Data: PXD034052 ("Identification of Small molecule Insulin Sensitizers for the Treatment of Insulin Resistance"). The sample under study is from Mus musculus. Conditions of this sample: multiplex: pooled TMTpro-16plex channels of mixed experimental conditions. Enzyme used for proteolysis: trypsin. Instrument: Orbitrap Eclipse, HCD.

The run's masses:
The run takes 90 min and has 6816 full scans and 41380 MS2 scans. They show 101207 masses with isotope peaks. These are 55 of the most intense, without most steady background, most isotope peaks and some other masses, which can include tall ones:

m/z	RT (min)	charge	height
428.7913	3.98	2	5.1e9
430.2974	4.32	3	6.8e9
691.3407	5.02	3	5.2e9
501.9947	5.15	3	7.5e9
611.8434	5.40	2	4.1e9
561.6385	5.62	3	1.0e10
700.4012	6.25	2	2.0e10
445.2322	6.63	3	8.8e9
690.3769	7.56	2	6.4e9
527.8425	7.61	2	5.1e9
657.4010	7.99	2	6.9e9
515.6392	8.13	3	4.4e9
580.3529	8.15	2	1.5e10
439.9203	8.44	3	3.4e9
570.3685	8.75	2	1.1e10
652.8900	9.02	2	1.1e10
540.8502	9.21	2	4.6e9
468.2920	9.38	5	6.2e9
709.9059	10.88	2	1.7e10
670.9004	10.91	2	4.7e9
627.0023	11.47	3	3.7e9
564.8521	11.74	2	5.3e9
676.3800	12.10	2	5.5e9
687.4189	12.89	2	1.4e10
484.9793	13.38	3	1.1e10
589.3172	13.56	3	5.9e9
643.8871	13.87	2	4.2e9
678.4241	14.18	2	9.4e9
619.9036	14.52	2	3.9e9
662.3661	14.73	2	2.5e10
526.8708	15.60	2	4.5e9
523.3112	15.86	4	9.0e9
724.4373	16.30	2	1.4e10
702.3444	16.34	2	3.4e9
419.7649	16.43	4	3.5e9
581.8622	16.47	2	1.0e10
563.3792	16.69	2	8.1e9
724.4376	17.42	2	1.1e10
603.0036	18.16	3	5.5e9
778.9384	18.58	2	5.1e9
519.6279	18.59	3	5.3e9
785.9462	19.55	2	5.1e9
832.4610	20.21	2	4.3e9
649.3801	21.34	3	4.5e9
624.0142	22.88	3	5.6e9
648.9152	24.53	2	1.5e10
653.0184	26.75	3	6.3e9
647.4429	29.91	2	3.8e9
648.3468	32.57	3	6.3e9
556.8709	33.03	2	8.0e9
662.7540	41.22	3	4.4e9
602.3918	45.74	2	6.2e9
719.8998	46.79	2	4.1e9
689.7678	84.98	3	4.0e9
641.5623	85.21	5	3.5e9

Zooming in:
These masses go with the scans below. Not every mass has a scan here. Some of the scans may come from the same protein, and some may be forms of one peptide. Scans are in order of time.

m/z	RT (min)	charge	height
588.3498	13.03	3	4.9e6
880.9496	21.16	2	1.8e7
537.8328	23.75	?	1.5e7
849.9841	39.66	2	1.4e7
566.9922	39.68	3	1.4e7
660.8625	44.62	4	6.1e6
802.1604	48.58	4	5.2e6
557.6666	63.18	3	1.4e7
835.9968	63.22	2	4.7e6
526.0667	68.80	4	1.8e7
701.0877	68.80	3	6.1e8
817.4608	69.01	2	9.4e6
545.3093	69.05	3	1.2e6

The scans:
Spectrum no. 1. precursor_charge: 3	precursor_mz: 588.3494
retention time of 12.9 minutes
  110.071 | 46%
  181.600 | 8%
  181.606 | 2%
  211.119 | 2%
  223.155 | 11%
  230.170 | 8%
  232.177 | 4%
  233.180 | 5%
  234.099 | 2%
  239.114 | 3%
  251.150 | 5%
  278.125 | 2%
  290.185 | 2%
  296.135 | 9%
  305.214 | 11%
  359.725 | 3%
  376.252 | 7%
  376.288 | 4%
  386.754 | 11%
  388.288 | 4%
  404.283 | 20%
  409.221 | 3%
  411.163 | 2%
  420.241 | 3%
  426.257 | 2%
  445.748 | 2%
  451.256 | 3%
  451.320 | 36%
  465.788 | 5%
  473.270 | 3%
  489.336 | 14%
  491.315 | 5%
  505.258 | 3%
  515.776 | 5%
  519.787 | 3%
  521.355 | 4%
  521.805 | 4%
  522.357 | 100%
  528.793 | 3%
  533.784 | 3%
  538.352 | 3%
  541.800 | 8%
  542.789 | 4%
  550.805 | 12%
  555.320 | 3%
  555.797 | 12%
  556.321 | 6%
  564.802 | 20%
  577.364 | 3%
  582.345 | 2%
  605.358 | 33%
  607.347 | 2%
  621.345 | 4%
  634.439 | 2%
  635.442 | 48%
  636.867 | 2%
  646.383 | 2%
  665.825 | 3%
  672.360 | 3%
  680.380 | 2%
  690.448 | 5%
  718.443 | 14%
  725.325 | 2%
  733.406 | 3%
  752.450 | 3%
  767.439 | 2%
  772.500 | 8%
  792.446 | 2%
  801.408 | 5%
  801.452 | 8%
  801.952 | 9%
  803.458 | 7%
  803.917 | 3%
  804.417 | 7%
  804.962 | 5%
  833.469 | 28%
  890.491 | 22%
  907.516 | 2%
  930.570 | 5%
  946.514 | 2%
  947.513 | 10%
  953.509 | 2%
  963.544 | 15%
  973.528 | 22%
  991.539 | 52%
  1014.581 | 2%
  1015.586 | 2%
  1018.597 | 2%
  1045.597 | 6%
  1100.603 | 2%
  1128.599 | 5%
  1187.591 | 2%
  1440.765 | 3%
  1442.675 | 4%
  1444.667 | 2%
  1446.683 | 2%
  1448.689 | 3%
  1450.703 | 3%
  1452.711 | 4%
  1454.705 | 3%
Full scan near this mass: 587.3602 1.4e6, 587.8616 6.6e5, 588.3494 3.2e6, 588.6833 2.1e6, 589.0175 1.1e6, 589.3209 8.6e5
Putative IDs:
- [TMTpro]-VSNIDGTHIAK[TMTpro] - 99%
Source protein: Glucose-6-phosphate isomerase (Gpi, P06745)
Peak assignments: 110.071 is imm(H), 211.119 is TH-CO internal, 223.155 is HI-CO internal, 239.114 is TH internal, 251.150 is HI internal, 278.125 is GTH-H2O internal, 296.135 is GTH internal, 305.214 is whole tag, 376.288 is a1, 386.754 is y4^2+, 404.283 is b1, 409.221 is GTHI internal, 411.163 is DGTH internal, 451.320 is y1, 465.788 is y6^2+, 491.315 is b2, 522.357 is y2, 555.797 is b8-H2O^2+, 564.802 is b8^2+, 577.364 is a3, 582.345 is parent-H2O^3+, 605.358 is b3, 621.345 is b9^2+, 635.442 is y3, 636.867 is y9^2+, 680.380 is y10^2+, 690.448 is a4, 718.443 is b4, 772.500 is y4, 833.469 is b5, 890.491 is b6, 930.570 is y6, 963.544 is a7, 973.528 is b7-H2O, 991.539 is b7, 1045.597 is y7, 1100.603 is a8, 1128.599 is b8

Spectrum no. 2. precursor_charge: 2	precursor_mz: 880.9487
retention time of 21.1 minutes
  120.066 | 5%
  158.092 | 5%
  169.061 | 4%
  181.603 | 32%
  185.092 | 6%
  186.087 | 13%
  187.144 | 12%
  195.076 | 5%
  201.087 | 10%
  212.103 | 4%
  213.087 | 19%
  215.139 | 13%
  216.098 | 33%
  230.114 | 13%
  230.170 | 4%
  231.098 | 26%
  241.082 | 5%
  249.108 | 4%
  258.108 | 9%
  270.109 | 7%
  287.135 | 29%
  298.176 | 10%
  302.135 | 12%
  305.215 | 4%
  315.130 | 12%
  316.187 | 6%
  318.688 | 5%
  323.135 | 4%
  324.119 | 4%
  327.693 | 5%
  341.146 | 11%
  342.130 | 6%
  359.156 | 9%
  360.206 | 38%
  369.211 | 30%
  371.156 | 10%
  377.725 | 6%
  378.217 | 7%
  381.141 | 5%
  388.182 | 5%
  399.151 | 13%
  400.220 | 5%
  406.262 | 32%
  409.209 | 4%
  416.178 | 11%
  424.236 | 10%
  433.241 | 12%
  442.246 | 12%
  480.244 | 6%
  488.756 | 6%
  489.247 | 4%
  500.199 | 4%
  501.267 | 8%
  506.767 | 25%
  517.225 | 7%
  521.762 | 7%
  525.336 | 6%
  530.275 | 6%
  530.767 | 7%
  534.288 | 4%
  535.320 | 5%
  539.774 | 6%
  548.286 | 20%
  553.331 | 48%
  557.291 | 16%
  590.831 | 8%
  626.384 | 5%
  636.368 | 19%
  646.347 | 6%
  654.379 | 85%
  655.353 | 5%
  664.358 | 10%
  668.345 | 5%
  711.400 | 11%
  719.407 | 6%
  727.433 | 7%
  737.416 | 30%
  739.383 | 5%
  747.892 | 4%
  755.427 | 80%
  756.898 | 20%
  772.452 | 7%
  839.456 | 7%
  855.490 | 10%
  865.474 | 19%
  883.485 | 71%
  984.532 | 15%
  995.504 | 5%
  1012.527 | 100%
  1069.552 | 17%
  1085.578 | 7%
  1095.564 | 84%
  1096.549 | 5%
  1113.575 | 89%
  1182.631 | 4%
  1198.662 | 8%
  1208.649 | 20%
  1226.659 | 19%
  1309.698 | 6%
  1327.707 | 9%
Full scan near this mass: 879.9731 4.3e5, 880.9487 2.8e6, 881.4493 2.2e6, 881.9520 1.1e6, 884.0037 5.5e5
Putative IDs:
- [TMTpro]-TFTTQETITNAET - 99%
Source protein: Glucose-6-phosphate isomerase (Gpi, P06745)
Peak assignments: 120.066 is y1, 158.092 is NA-CO internal, 186.087 is NA internal, 187.144 is TI-CO internal, 201.087 is AE internal, 212.103 is TQ-H2O internal, 215.139 is TI internal, 216.098 is TN internal, 230.114 is TQ internal, 231.098 is y2-H2O, 249.108 is y2, 258.108 is QE internal, 287.135 is TNA internal, 298.176 is TIT-H2O internal, 302.135 is y3-H2O, 305.215 is whole tag, 315.130 is NAE internal, 316.187 is TIT internal, 341.146 is TQE-H2O internal, 359.156 is TQE internal, 400.220 is ITNA internal, 406.262 is b1, 416.178 is y4-H2O, 517.225 is y5-H2O, 525.336 is a2, 535.320 is b2-H2O, 553.331 is b2, 626.384 is a3, 636.368 is b3-H2O, 654.379 is b3, 727.433 is a4, 737.416 is b4-H2O, 755.427 is b4, 855.490 is a5, 865.474 is b5-H2O, 883.485 is b5, 984.532 is a6, 995.504 is b6-NH3, 1012.527 is b6, 1085.578 is a7, 1095.564 is b7-H2O, 1096.549 is b7-NH3, 1113.575 is b7, 1198.662 is a8, 1208.649 is b8-H2O, 1226.659 is b8, 1309.698 is b9-H2O, 1327.707 is b9

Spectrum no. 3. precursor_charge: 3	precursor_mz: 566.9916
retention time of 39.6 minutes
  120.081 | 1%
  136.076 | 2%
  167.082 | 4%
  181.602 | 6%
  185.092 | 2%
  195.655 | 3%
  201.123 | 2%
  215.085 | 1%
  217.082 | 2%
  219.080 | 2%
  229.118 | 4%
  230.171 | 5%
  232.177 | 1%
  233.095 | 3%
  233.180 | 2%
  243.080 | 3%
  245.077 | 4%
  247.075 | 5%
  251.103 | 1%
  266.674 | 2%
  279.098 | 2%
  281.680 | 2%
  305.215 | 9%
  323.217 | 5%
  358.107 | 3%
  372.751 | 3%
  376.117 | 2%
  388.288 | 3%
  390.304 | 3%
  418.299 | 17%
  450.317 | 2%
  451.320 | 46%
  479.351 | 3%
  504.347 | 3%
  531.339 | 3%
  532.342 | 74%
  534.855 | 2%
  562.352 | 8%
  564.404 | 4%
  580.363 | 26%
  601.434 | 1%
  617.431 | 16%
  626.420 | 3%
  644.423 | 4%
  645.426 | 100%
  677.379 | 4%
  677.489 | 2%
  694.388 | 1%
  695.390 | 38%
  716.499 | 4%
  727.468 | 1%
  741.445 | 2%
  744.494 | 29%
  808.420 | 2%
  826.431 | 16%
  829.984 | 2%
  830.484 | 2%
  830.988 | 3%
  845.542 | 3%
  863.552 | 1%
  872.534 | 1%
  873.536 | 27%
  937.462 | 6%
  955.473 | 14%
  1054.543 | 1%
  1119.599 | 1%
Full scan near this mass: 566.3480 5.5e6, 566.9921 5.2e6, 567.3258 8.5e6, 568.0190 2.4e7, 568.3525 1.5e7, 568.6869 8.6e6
Putative IDs:
- [TMTpro]-INLVEMDEK[TMTpro] - 99%
Source protein: Serine/threonine-protein kinase Chk1 (Chek1, O35280)
Peak assignments: 201.123 is VE-CO internal, 217.082 is DE-CO internal, 219.080 is MD-CO internal, 229.118 is VE internal, 245.077 is DE internal, 247.075 is MD internal, 281.680 is y2-H2O^2+, 305.215 is whole tag, 358.107 is EMD-H2O internal, 376.117 is EMD internal, 390.304 is a1, 418.299 is b1, 451.320 is y1, 504.347 is a2, 532.342 is b2, 562.352 is y2-H2O, 580.363 is y2, 617.431 is a3, 645.426 is b3, 677.379 is y3-H2O, 695.390 is y3, 716.499 is a4, 727.468 is b4-NH3, 744.494 is b4, 808.420 is y4-H2O, 826.431 is y4, 845.542 is a5, 873.536 is b5, 937.462 is y5-H2O, 955.473 is y5, 1054.543 is y6, 1119.599 is b7

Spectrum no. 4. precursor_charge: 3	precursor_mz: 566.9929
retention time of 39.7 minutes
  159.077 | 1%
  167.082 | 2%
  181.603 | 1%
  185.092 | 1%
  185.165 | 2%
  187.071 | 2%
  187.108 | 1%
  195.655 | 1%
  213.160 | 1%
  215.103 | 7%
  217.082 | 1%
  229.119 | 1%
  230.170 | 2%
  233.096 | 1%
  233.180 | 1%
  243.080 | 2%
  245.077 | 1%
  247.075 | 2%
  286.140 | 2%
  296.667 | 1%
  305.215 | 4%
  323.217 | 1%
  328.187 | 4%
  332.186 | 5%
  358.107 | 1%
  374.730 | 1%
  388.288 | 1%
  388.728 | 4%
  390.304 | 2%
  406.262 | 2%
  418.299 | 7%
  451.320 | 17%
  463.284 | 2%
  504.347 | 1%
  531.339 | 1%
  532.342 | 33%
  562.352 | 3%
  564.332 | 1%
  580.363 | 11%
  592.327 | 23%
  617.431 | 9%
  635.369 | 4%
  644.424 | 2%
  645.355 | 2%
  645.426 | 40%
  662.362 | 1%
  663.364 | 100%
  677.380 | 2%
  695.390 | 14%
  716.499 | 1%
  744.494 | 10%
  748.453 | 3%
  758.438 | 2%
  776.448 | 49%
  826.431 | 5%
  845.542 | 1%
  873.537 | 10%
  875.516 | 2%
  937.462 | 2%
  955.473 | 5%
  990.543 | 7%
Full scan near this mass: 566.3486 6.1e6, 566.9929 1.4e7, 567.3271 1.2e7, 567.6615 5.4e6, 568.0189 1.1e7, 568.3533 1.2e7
Same precursor as scan 3 and at about the same time. Shared peaks include that scan's b3, b4, b5, y1, y2, y3, y4 and y5.
Putative IDs:
- [TMTpro]-INLVEMDEK[TMTpro] - 99%
Source protein: Serine/threonine-protein kinase Chk1 (Chek1, O35280)
Peak assignments: 305.215 is whole tag, 390.304 is a1, 418.299 is b1, 451.320 is y1, 504.347 is a2, 532.342 is b2, 562.352 is y2-H2O, 580.363 is y2, 617.431 is a3, 645.426 is b3, 677.380 is y3-H2O, 695.390 is y3, 716.499 is a4, 744.494 is b4, 826.431 is y4, 845.542 is a5, 873.537 is b5, 937.462 is y5-H2O, 955.473 is y5

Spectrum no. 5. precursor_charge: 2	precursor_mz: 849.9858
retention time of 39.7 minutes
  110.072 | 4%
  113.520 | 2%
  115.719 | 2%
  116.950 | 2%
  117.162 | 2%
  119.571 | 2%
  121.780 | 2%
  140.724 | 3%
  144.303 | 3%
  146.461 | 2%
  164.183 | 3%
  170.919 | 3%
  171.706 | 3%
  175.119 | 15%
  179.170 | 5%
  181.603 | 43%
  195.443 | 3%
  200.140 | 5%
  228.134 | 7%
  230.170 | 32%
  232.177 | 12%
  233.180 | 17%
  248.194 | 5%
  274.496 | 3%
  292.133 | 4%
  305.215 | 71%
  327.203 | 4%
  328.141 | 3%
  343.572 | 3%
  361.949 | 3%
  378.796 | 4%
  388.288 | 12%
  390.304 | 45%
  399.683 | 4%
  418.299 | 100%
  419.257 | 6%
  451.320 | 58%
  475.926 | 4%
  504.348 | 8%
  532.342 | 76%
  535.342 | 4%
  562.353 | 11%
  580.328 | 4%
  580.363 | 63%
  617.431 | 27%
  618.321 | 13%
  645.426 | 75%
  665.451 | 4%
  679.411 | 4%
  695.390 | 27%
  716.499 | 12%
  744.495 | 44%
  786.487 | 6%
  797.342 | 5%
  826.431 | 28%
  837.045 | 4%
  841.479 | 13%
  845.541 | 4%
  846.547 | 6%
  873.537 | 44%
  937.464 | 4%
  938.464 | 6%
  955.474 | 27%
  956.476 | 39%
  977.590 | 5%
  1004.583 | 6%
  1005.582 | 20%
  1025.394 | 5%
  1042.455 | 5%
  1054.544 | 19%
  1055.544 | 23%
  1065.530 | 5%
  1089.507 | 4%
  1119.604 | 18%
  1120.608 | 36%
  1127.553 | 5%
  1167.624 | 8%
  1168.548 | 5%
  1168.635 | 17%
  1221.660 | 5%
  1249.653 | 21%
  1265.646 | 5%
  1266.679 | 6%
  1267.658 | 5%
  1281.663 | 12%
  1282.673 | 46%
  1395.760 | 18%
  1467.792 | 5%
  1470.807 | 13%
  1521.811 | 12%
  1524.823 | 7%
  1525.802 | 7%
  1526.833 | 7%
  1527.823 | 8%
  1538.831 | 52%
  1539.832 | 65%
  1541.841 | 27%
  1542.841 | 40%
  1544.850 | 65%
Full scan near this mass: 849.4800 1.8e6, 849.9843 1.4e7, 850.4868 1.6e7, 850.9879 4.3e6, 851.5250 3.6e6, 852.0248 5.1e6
The same neutral mass as scan 4, at another charge and at about the same time. Shared peaks include scan 4's b3, b4, b5, y1, y2, y3, y4 and y5.
Putative IDs:
- [TMTpro]-INLVEMDEK[TMTpro] - 99%
Source protein: Serine/threonine-protein kinase Chk1 (Chek1, O35280)
Peak assignments: 200.140 is NL-CO internal, 228.134 is NL internal, 305.215 is whole tag, 327.203 is NLV internal, 390.304 is a1, 418.299 is b1, 451.320 is y1, 504.348 is a2, 532.342 is b2, 562.353 is y2-H2O, 580.363 is y2, 617.431 is a3, 645.426 is b3, 695.390 is y3, 716.499 is a4, 744.495 is b4, 826.431 is y4, 845.541 is a5, 873.537 is b5, 937.464 is y5-H2O, 955.474 is y5, 1004.583 is b6, 1054.544 is y6, 1055.544 is y6 13C, 1119.604 is b7, 1167.624 is y7, 1281.663 is y8

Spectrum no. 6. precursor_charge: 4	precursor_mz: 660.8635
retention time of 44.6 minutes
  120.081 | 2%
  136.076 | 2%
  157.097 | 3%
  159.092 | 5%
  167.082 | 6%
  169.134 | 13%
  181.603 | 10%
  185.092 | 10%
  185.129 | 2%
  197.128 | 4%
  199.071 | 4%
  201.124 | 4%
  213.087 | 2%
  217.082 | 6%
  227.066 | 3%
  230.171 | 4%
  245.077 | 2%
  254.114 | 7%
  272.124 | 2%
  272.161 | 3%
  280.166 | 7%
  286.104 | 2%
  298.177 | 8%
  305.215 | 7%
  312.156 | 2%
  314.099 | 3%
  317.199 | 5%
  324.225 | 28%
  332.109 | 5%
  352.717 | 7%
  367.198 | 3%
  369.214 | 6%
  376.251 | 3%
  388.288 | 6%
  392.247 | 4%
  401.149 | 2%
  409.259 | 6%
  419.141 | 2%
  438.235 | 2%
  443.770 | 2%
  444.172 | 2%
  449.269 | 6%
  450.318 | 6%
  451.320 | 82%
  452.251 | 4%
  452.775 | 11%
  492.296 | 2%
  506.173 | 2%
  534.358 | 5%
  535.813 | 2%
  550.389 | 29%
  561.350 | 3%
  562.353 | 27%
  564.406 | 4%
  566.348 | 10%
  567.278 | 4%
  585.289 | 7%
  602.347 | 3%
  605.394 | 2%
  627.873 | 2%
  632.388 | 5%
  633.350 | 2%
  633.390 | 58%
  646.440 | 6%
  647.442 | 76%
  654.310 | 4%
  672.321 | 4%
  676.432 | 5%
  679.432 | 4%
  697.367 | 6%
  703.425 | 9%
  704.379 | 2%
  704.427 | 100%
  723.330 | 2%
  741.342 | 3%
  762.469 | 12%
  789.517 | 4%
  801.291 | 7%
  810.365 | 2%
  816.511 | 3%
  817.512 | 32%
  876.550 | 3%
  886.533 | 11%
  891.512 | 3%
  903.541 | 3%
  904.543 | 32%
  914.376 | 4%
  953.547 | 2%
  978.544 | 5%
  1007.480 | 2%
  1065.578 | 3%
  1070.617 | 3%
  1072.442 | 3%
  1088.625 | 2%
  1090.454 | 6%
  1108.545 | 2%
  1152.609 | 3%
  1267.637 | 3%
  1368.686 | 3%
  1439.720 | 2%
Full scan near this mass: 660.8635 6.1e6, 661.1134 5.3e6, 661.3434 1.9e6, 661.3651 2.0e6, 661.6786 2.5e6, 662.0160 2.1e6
Putative IDs:
- [TMTpro]-SGLAALSPSLATDSSSEDPVK[TMTpro] - 99%
Source protein: Fibulin-2 (Fbln2, P37889)
Peak assignments: 157.097 is SP-CO internal, 167.082 is SP-H2O internal, 169.134 is PV-CO internal, 185.092 is SP internal, 185.129 is LA internal, 197.128 is PV internal, 199.071 is TD-H2O internal, 201.124 is LS internal, 213.087 is DP internal, 217.082 is TD internal, 227.066 is ED-H2O internal, 245.077 is ED internal, 254.114 is SPS-H2O internal, 272.124 is SPS internal, 272.161 is ALS internal, 280.166 is LSP-H2O internal, 298.177 is LSP internal, 305.215 is whole tag, 312.156 is DPV internal, 314.099 is SED-H2O internal, 324.225 is y3^2+, 332.109 is SED internal, 369.214 is ALSP internal, 392.247 is b1, 419.141 is SSED internal, 449.269 is b2, 451.320 is y1, 534.358 is a3, 550.389 is y2, 562.353 is b3, 585.289 is PSLATD internal, 605.394 is a4, 633.390 is b4, 647.442 is y3, 676.432 is a5, 704.427 is b5, 762.469 is y4, 789.517 is a6, 817.512 is b6, 876.550 is a7, 886.533 is b7-H2O, 891.512 is y5, 904.543 is b7, 978.544 is y6, 1065.578 is y7, 1070.617 is b9-H2O, 1088.625 is b9, 1152.609 is y8, 1267.637 is y9, 1368.686 is y10, 1439.720 is y11

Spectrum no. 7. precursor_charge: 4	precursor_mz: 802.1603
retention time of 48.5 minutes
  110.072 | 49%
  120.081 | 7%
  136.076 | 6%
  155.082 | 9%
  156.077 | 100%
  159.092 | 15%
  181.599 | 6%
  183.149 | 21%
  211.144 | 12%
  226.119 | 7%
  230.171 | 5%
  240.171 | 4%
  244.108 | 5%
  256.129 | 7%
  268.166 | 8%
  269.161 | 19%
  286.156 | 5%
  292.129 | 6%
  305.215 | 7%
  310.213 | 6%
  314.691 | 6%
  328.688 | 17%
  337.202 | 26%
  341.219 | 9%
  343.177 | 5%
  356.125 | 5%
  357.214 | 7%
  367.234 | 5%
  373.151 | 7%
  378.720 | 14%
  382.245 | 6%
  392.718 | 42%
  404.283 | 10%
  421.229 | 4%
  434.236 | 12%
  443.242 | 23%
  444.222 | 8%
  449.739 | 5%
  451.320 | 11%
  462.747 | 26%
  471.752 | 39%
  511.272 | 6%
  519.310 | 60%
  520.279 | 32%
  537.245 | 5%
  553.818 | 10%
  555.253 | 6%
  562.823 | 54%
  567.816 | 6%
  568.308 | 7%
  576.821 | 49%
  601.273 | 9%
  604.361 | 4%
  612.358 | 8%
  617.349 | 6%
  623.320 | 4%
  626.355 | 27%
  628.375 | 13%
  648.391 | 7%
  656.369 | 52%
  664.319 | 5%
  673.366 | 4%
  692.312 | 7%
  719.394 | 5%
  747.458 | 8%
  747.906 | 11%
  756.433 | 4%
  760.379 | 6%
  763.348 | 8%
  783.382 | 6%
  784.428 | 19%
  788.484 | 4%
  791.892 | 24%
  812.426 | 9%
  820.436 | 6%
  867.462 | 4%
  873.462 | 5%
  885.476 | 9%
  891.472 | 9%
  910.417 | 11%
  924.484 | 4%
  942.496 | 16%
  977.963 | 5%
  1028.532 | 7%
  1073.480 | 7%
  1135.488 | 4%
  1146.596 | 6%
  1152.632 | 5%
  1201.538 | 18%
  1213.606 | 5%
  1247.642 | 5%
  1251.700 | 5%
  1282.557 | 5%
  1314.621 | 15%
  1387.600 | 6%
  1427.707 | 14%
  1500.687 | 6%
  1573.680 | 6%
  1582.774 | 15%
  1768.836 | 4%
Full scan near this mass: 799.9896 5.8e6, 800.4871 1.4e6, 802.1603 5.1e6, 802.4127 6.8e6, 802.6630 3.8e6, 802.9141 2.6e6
Putative IDs:
- [TMTpro]-VDHQTGPIVWGEPGTNGQHAFYQLIH - 99%
Source protein: Glucose-6-phosphate isomerase (Gpi, P06745)
Peak assignments: 110.072 is imm(H), 120.081 is imm(F), 136.076 is imm(Y), 155.082 is GP internal, 156.077 is y1, 159.092 is imm(W), 183.149 is PI-CO internal, 211.144 is PI internal, 244.108 is WG internal, 256.129 is TGP internal, 268.166 is GPI internal, 269.161 is y2, 286.156 is VW internal, 292.129 is YQ internal, 305.215 is whole tag, 310.213 is PIV internal, 328.688 is b3^2+, 343.177 is VWG internal, 367.234 is GPIV internal, 373.151 is WGE internal, 382.245 is y3, 392.718 is b4^2+, 404.283 is b1, 434.236 is b5-H2O^2+, 443.242 is b5^2+, 462.747 is b6-H2O^2+, 471.752 is b6^2+, 511.272 is b7-H2O^2+, 519.310 is b2, 520.279 is b7^2+, 555.253 is PGTNGQ internal, 567.816 is b8-H2O^2+, 568.308 is b8-NH3^2+, 576.821 is b8^2+, 617.349 is b9-H2O^2+, 626.355 is b9^2+, 628.375 is a3, 656.369 is b3, 673.366 is y5, 719.394 is b10^2+, 747.906 is b11^2+, 756.433 is a4, 783.382 is y14-NH3^2+, 784.428 is b4, 791.892 is y14^2+, 812.426 is b12^2+, 820.436 is y6, 867.462 is b5-H2O, 885.476 is b5, 891.472 is y7, 924.484 is b6-H2O, 942.496 is b6, 977.963 is y17^2+, 1028.532 is y8, 1152.632 is b8, 1213.606 is y10, 1251.700 is b9, 1582.774 is y14, 1768.836 is y16

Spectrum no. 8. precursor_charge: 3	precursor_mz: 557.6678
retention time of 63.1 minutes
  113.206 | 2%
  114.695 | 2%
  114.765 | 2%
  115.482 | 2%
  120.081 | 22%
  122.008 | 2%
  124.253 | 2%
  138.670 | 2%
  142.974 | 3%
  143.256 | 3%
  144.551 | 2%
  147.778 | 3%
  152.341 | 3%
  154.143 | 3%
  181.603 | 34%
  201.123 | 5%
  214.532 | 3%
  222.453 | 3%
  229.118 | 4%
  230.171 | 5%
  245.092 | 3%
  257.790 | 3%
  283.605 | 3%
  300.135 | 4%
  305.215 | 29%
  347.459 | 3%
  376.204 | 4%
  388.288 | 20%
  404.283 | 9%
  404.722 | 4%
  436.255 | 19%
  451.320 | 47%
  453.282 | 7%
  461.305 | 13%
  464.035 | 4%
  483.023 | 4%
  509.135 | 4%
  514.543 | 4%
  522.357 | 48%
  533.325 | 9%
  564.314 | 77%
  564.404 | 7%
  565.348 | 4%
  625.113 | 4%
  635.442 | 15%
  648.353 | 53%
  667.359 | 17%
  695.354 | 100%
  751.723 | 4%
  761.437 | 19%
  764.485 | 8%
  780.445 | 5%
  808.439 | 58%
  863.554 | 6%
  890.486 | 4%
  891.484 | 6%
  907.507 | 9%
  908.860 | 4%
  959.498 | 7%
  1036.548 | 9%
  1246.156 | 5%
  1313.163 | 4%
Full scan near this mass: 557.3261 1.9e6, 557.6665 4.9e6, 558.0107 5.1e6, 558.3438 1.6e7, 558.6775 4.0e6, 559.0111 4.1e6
Putative IDs:
- [TMTpro]-MQMLVELAK[TMTpro] - 99%
Source protein: Glucose-6-phosphate isomerase (Gpi, P06745)
Peak assignments: 201.123 is VE-CO internal, 229.118 is VE internal, 305.215 is whole tag, 436.255 is b1, 451.320 is y1, 522.357 is y2, 564.314 is b2, 635.442 is y3, 667.359 is a3, 695.354 is b3, 764.485 is y4, 780.445 is a4, 808.439 is b4, 863.554 is y5, 890.486 is b5-NH3, 907.507 is b5, 1036.548 is b6

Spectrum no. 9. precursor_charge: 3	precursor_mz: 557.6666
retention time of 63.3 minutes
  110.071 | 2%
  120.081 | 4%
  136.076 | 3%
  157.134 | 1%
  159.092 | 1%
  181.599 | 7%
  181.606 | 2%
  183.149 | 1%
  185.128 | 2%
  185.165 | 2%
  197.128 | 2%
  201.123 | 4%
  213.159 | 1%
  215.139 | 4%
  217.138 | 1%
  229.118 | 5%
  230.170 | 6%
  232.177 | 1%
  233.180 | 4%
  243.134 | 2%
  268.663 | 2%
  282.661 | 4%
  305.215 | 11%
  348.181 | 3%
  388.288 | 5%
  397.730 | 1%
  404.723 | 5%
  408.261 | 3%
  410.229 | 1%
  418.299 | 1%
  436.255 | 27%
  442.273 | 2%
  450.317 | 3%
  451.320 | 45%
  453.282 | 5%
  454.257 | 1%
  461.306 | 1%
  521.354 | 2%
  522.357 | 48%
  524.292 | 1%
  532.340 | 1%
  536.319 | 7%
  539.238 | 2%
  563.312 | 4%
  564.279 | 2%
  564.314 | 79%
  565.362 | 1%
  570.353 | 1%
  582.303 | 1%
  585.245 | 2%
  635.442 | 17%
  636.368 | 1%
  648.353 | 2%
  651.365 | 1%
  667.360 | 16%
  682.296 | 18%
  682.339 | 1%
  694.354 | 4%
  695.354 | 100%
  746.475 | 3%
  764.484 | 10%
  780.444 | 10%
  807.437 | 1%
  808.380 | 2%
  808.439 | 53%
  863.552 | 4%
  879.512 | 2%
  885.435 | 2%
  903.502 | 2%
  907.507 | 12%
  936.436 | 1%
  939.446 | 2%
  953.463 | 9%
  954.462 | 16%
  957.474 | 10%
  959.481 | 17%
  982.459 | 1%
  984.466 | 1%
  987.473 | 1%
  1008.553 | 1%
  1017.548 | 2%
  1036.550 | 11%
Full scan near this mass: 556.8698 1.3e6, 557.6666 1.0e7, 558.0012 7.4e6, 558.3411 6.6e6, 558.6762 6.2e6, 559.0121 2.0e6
Same precursor as scan 8 and at about the same time. Recurring here: that scan's b4, b5, b6, y1, y2, y3, y4 and y5.
Putative IDs:
- [TMTpro]-MQMLVELAK[TMTpro] - 99%
Source protein: Glucose-6-phosphate isomerase (Gpi, P06745)
Peak assignments: 157.134 is LA-CO internal, 185.128 is LA internal, 185.165 is LV-CO internal, 201.123 is VE-CO internal, 213.159 is LV internal, 215.139 is EL-CO internal, 229.118 is VE internal, 243.134 is EL internal, 305.215 is whole tag, 408.261 is a1, 436.255 is b1, 451.320 is y1, 522.357 is y2, 536.319 is a2, 564.314 is b2, 635.442 is y3, 667.360 is a3, 695.354 is b3, 746.475 is y4-H2O, 764.484 is y4, 780.444 is a4, 808.439 is b4, 863.552 is y5, 879.512 is a5, 907.507 is b5, 1008.553 is a6, 1036.550 is b6

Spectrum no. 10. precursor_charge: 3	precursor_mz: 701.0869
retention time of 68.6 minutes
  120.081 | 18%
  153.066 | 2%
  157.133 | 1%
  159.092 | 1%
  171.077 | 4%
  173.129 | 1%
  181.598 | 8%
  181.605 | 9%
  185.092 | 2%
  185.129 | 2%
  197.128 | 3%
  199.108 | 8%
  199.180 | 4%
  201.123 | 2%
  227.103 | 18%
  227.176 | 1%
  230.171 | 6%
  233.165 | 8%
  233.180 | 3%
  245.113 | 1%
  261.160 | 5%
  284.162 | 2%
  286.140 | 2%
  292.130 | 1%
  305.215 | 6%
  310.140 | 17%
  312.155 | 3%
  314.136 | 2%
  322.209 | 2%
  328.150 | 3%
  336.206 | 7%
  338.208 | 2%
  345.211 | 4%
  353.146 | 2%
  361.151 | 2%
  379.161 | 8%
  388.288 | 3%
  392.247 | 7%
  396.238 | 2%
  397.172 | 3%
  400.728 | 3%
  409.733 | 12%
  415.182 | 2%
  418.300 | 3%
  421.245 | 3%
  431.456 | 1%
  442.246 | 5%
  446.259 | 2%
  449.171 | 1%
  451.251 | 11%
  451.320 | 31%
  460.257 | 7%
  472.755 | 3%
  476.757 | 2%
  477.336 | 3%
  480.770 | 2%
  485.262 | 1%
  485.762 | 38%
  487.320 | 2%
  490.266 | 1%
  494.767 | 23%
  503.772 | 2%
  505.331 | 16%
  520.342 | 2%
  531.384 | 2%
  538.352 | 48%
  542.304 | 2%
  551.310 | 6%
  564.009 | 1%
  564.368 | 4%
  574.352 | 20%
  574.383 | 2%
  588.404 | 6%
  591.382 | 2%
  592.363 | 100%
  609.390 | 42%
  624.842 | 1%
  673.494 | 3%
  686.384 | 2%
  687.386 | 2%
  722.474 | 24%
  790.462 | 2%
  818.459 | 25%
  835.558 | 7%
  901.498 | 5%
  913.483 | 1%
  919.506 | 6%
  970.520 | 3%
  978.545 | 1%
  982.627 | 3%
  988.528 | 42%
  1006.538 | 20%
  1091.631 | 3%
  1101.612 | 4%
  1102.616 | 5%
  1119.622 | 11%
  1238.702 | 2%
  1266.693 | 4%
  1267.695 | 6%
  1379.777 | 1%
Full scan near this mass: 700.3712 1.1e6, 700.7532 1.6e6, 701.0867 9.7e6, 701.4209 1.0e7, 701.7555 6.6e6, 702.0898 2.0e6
Putative IDs:
- [TMTpro]-SLSPETSLFIIASK[TMTpro] - 99%
Source protein: Glucose-6-phosphate isomerase (Gpi, P06745)
Peak assignments: 120.081 is imm(F), 157.133 is IA-CO internal, 173.129 is LS-CO internal, 185.092 is SP internal, 185.129 is IA internal, 199.108 is PE-CO internal, 199.180 is II-CO internal, 201.123 is LS internal, 227.103 is PE internal, 227.176 is II internal, 233.165 is LF-CO internal, 261.160 is LF internal, 305.215 is whole tag, 310.140 is PET-H2O internal, 314.136 is SPE internal, 328.150 is PET internal, 392.247 is b1, 415.182 is SPET internal, 451.320 is y1, 477.336 is a2, 487.320 is b2-H2O, 505.331 is b2, 520.342 is y2-H2O, 538.352 is y2, 564.368 is a3, 574.352 is b3-H2O, 591.382 is y3-H2O, 592.363 is b3, 609.390 is y3, 722.474 is y4, 790.462 is a5, 818.459 is b5, 835.558 is y5, 901.498 is b6-H2O, 919.506 is b6, 978.545 is a7, 982.627 is y6, 988.528 is b7-H2O, 1006.538 is b7, 1091.631 is a8, 1101.612 is b8-H2O, 1102.616 is b8-H2O 13C, 1119.622 is b8, 1238.702 is a9, 1266.693 is b9, 1267.695 is b9 13C, 1379.777 is b10

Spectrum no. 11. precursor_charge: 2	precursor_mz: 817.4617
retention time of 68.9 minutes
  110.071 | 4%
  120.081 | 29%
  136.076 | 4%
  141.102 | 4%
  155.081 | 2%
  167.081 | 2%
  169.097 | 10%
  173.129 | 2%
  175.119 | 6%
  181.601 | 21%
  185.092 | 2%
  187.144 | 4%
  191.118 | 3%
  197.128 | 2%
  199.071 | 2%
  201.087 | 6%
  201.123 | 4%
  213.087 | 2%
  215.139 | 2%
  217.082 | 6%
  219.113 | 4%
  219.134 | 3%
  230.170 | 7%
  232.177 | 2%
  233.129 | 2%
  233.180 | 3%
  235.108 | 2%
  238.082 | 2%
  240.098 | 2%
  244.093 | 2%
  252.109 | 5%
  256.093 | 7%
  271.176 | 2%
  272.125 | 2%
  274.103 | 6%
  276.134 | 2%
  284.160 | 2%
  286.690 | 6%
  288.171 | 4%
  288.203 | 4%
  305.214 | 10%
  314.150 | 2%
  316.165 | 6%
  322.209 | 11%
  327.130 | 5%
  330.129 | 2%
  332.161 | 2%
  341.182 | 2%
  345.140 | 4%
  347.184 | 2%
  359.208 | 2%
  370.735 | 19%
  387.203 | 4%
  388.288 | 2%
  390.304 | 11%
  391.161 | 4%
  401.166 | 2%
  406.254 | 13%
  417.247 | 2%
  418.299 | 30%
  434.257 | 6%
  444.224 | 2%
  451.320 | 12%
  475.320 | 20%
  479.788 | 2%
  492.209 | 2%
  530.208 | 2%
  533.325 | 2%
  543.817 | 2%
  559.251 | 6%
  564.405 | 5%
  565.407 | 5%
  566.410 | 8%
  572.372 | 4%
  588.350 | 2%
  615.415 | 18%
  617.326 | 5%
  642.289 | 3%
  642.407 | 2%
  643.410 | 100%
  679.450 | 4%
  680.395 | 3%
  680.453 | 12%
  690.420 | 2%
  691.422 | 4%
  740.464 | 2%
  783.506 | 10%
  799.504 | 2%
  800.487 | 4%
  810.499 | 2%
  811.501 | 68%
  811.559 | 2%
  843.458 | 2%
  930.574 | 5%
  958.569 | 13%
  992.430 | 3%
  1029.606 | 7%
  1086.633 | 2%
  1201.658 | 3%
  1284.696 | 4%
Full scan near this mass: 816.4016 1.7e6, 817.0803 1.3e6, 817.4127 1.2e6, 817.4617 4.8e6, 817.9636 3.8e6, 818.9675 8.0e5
Putative IDs:
- [TMTpro]-IGPAPAFAGDTISL - 99%
Source protein: Fibulin-2 (Fbln2, P37889)
Peak assignments: 120.081 is imm(F), 141.102 is PA-CO internal, 155.081 is GP internal, 169.097 is PA internal, 187.144 is TI-CO internal, 191.118 is AF-CO internal, 197.128 is TI-H2O internal, 199.071 is DT-H2O internal, 201.123 is y2-H2O, 215.139 is TI internal, 217.082 is DT internal, 219.113 is AF internal, 219.134 is y2, 244.093 is AGD internal, 256.093 is GDT-H2O internal, 274.103 is GDT internal, 276.134 is FAG internal, 305.214 is whole tag, 316.165 is PAF internal, 345.140 is AGDT internal, 387.203 is APAF internal, 390.304 is a1, 391.161 is FAGD internal, 418.299 is b1, 444.224 is PAFAG internal, 475.320 is b2, 559.251 is PAFAGD internal, 572.372 is b3, 615.415 is a4, 643.410 is b4, 740.464 is b5, 783.506 is a6, 811.501 is b6, 930.574 is a7, 958.569 is b7, 1029.606 is b8, 1086.633 is b9, 1201.658 is b10, 1284.696 is b11-H2O

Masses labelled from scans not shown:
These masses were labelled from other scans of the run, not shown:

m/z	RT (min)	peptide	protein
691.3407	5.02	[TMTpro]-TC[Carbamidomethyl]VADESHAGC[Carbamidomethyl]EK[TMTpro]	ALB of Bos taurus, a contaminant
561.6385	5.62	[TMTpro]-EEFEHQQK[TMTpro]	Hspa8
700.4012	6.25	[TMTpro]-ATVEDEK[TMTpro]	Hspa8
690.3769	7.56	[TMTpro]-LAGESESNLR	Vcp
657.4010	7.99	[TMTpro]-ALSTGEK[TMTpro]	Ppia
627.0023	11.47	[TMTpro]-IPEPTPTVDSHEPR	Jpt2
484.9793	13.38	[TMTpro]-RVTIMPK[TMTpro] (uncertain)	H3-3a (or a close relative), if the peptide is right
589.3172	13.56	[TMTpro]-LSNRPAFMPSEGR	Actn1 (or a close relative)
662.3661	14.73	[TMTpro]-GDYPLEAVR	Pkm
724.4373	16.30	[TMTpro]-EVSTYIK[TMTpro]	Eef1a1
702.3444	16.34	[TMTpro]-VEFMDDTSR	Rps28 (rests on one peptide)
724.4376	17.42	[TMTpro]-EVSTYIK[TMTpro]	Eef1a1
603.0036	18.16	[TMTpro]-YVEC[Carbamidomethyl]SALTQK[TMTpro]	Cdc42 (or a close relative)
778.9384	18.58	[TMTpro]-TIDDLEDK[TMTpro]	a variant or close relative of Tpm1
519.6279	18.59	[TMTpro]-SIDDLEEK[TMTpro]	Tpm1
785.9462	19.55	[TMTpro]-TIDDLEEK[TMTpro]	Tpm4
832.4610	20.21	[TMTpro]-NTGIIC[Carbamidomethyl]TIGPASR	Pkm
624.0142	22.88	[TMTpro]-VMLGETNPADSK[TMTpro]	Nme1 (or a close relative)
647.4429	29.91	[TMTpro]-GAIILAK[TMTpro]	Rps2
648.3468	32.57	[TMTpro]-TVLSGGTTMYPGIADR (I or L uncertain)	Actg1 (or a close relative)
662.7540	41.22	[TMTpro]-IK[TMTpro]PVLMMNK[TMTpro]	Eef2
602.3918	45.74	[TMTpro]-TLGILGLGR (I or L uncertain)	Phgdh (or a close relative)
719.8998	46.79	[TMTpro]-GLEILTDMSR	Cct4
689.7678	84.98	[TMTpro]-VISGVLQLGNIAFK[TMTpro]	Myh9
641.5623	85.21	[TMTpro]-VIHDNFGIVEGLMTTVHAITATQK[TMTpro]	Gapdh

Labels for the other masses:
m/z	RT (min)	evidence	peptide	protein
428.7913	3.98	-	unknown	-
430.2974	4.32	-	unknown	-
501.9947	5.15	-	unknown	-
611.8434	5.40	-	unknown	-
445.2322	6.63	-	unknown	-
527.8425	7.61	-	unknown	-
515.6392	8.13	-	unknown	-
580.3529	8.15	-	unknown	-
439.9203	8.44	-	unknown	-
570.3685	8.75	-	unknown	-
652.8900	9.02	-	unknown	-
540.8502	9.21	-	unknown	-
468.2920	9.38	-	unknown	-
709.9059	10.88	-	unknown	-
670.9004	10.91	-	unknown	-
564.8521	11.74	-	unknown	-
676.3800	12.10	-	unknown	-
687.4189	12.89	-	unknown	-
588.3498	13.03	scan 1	[TMTpro]-VSNIDGTHIAK[TMTpro]	Gpi
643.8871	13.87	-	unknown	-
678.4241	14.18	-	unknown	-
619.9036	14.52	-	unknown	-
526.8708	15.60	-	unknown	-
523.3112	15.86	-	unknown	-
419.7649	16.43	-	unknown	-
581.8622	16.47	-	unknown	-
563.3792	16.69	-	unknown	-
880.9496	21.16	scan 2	[TMTpro]-TFTTQETITNAET	Gpi
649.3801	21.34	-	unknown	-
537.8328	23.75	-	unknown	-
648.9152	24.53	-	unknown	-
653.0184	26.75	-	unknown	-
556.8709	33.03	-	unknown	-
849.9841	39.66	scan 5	[TMTpro]-INLVEMDEK[TMTpro]	Chek1
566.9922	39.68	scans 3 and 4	[TMTpro]-INLVEMDEK[TMTpro]	Chek1
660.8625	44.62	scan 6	[TMTpro]-SGLAALSPSLATDSSSEDPVK[TMTpro]	Fbln2
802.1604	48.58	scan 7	[TMTpro]-VDHQTGPIVWGEPGTNGQHAFYQLIH	Gpi
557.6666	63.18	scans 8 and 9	[TMTpro]-MQMLVELAK[TMTpro]	Gpi
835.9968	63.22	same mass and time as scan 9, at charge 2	[TMTpro]-MQMLVELAK[TMTpro]	Gpi
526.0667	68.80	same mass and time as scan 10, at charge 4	[TMTpro]-SLSPETSLFIIASK[TMTpro]	Gpi
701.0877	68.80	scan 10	[TMTpro]-SLSPETSLFIIASK[TMTpro]	Gpi
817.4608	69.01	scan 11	[TMTpro]-IGPAPAFAGDTISL	Fbln2
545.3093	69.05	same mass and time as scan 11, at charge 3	[TMTpro]-IGPAPAFAGDTISL	Fbln2

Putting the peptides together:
- Scans 1, 2, 7, 8, 9 and 10: 5 peptides of Glucose-6-phosphate isomerase (Gpi, P06745). These scans cover residues 65-73, 184-194, 198-224 and 371-396 of its 558 residues.
- Scans 6 and 11: 2 peptides of Fibulin-2 (Fbln2, P37889). These scans cover residues 348-368 and 1143-1156 of its 1221 residues.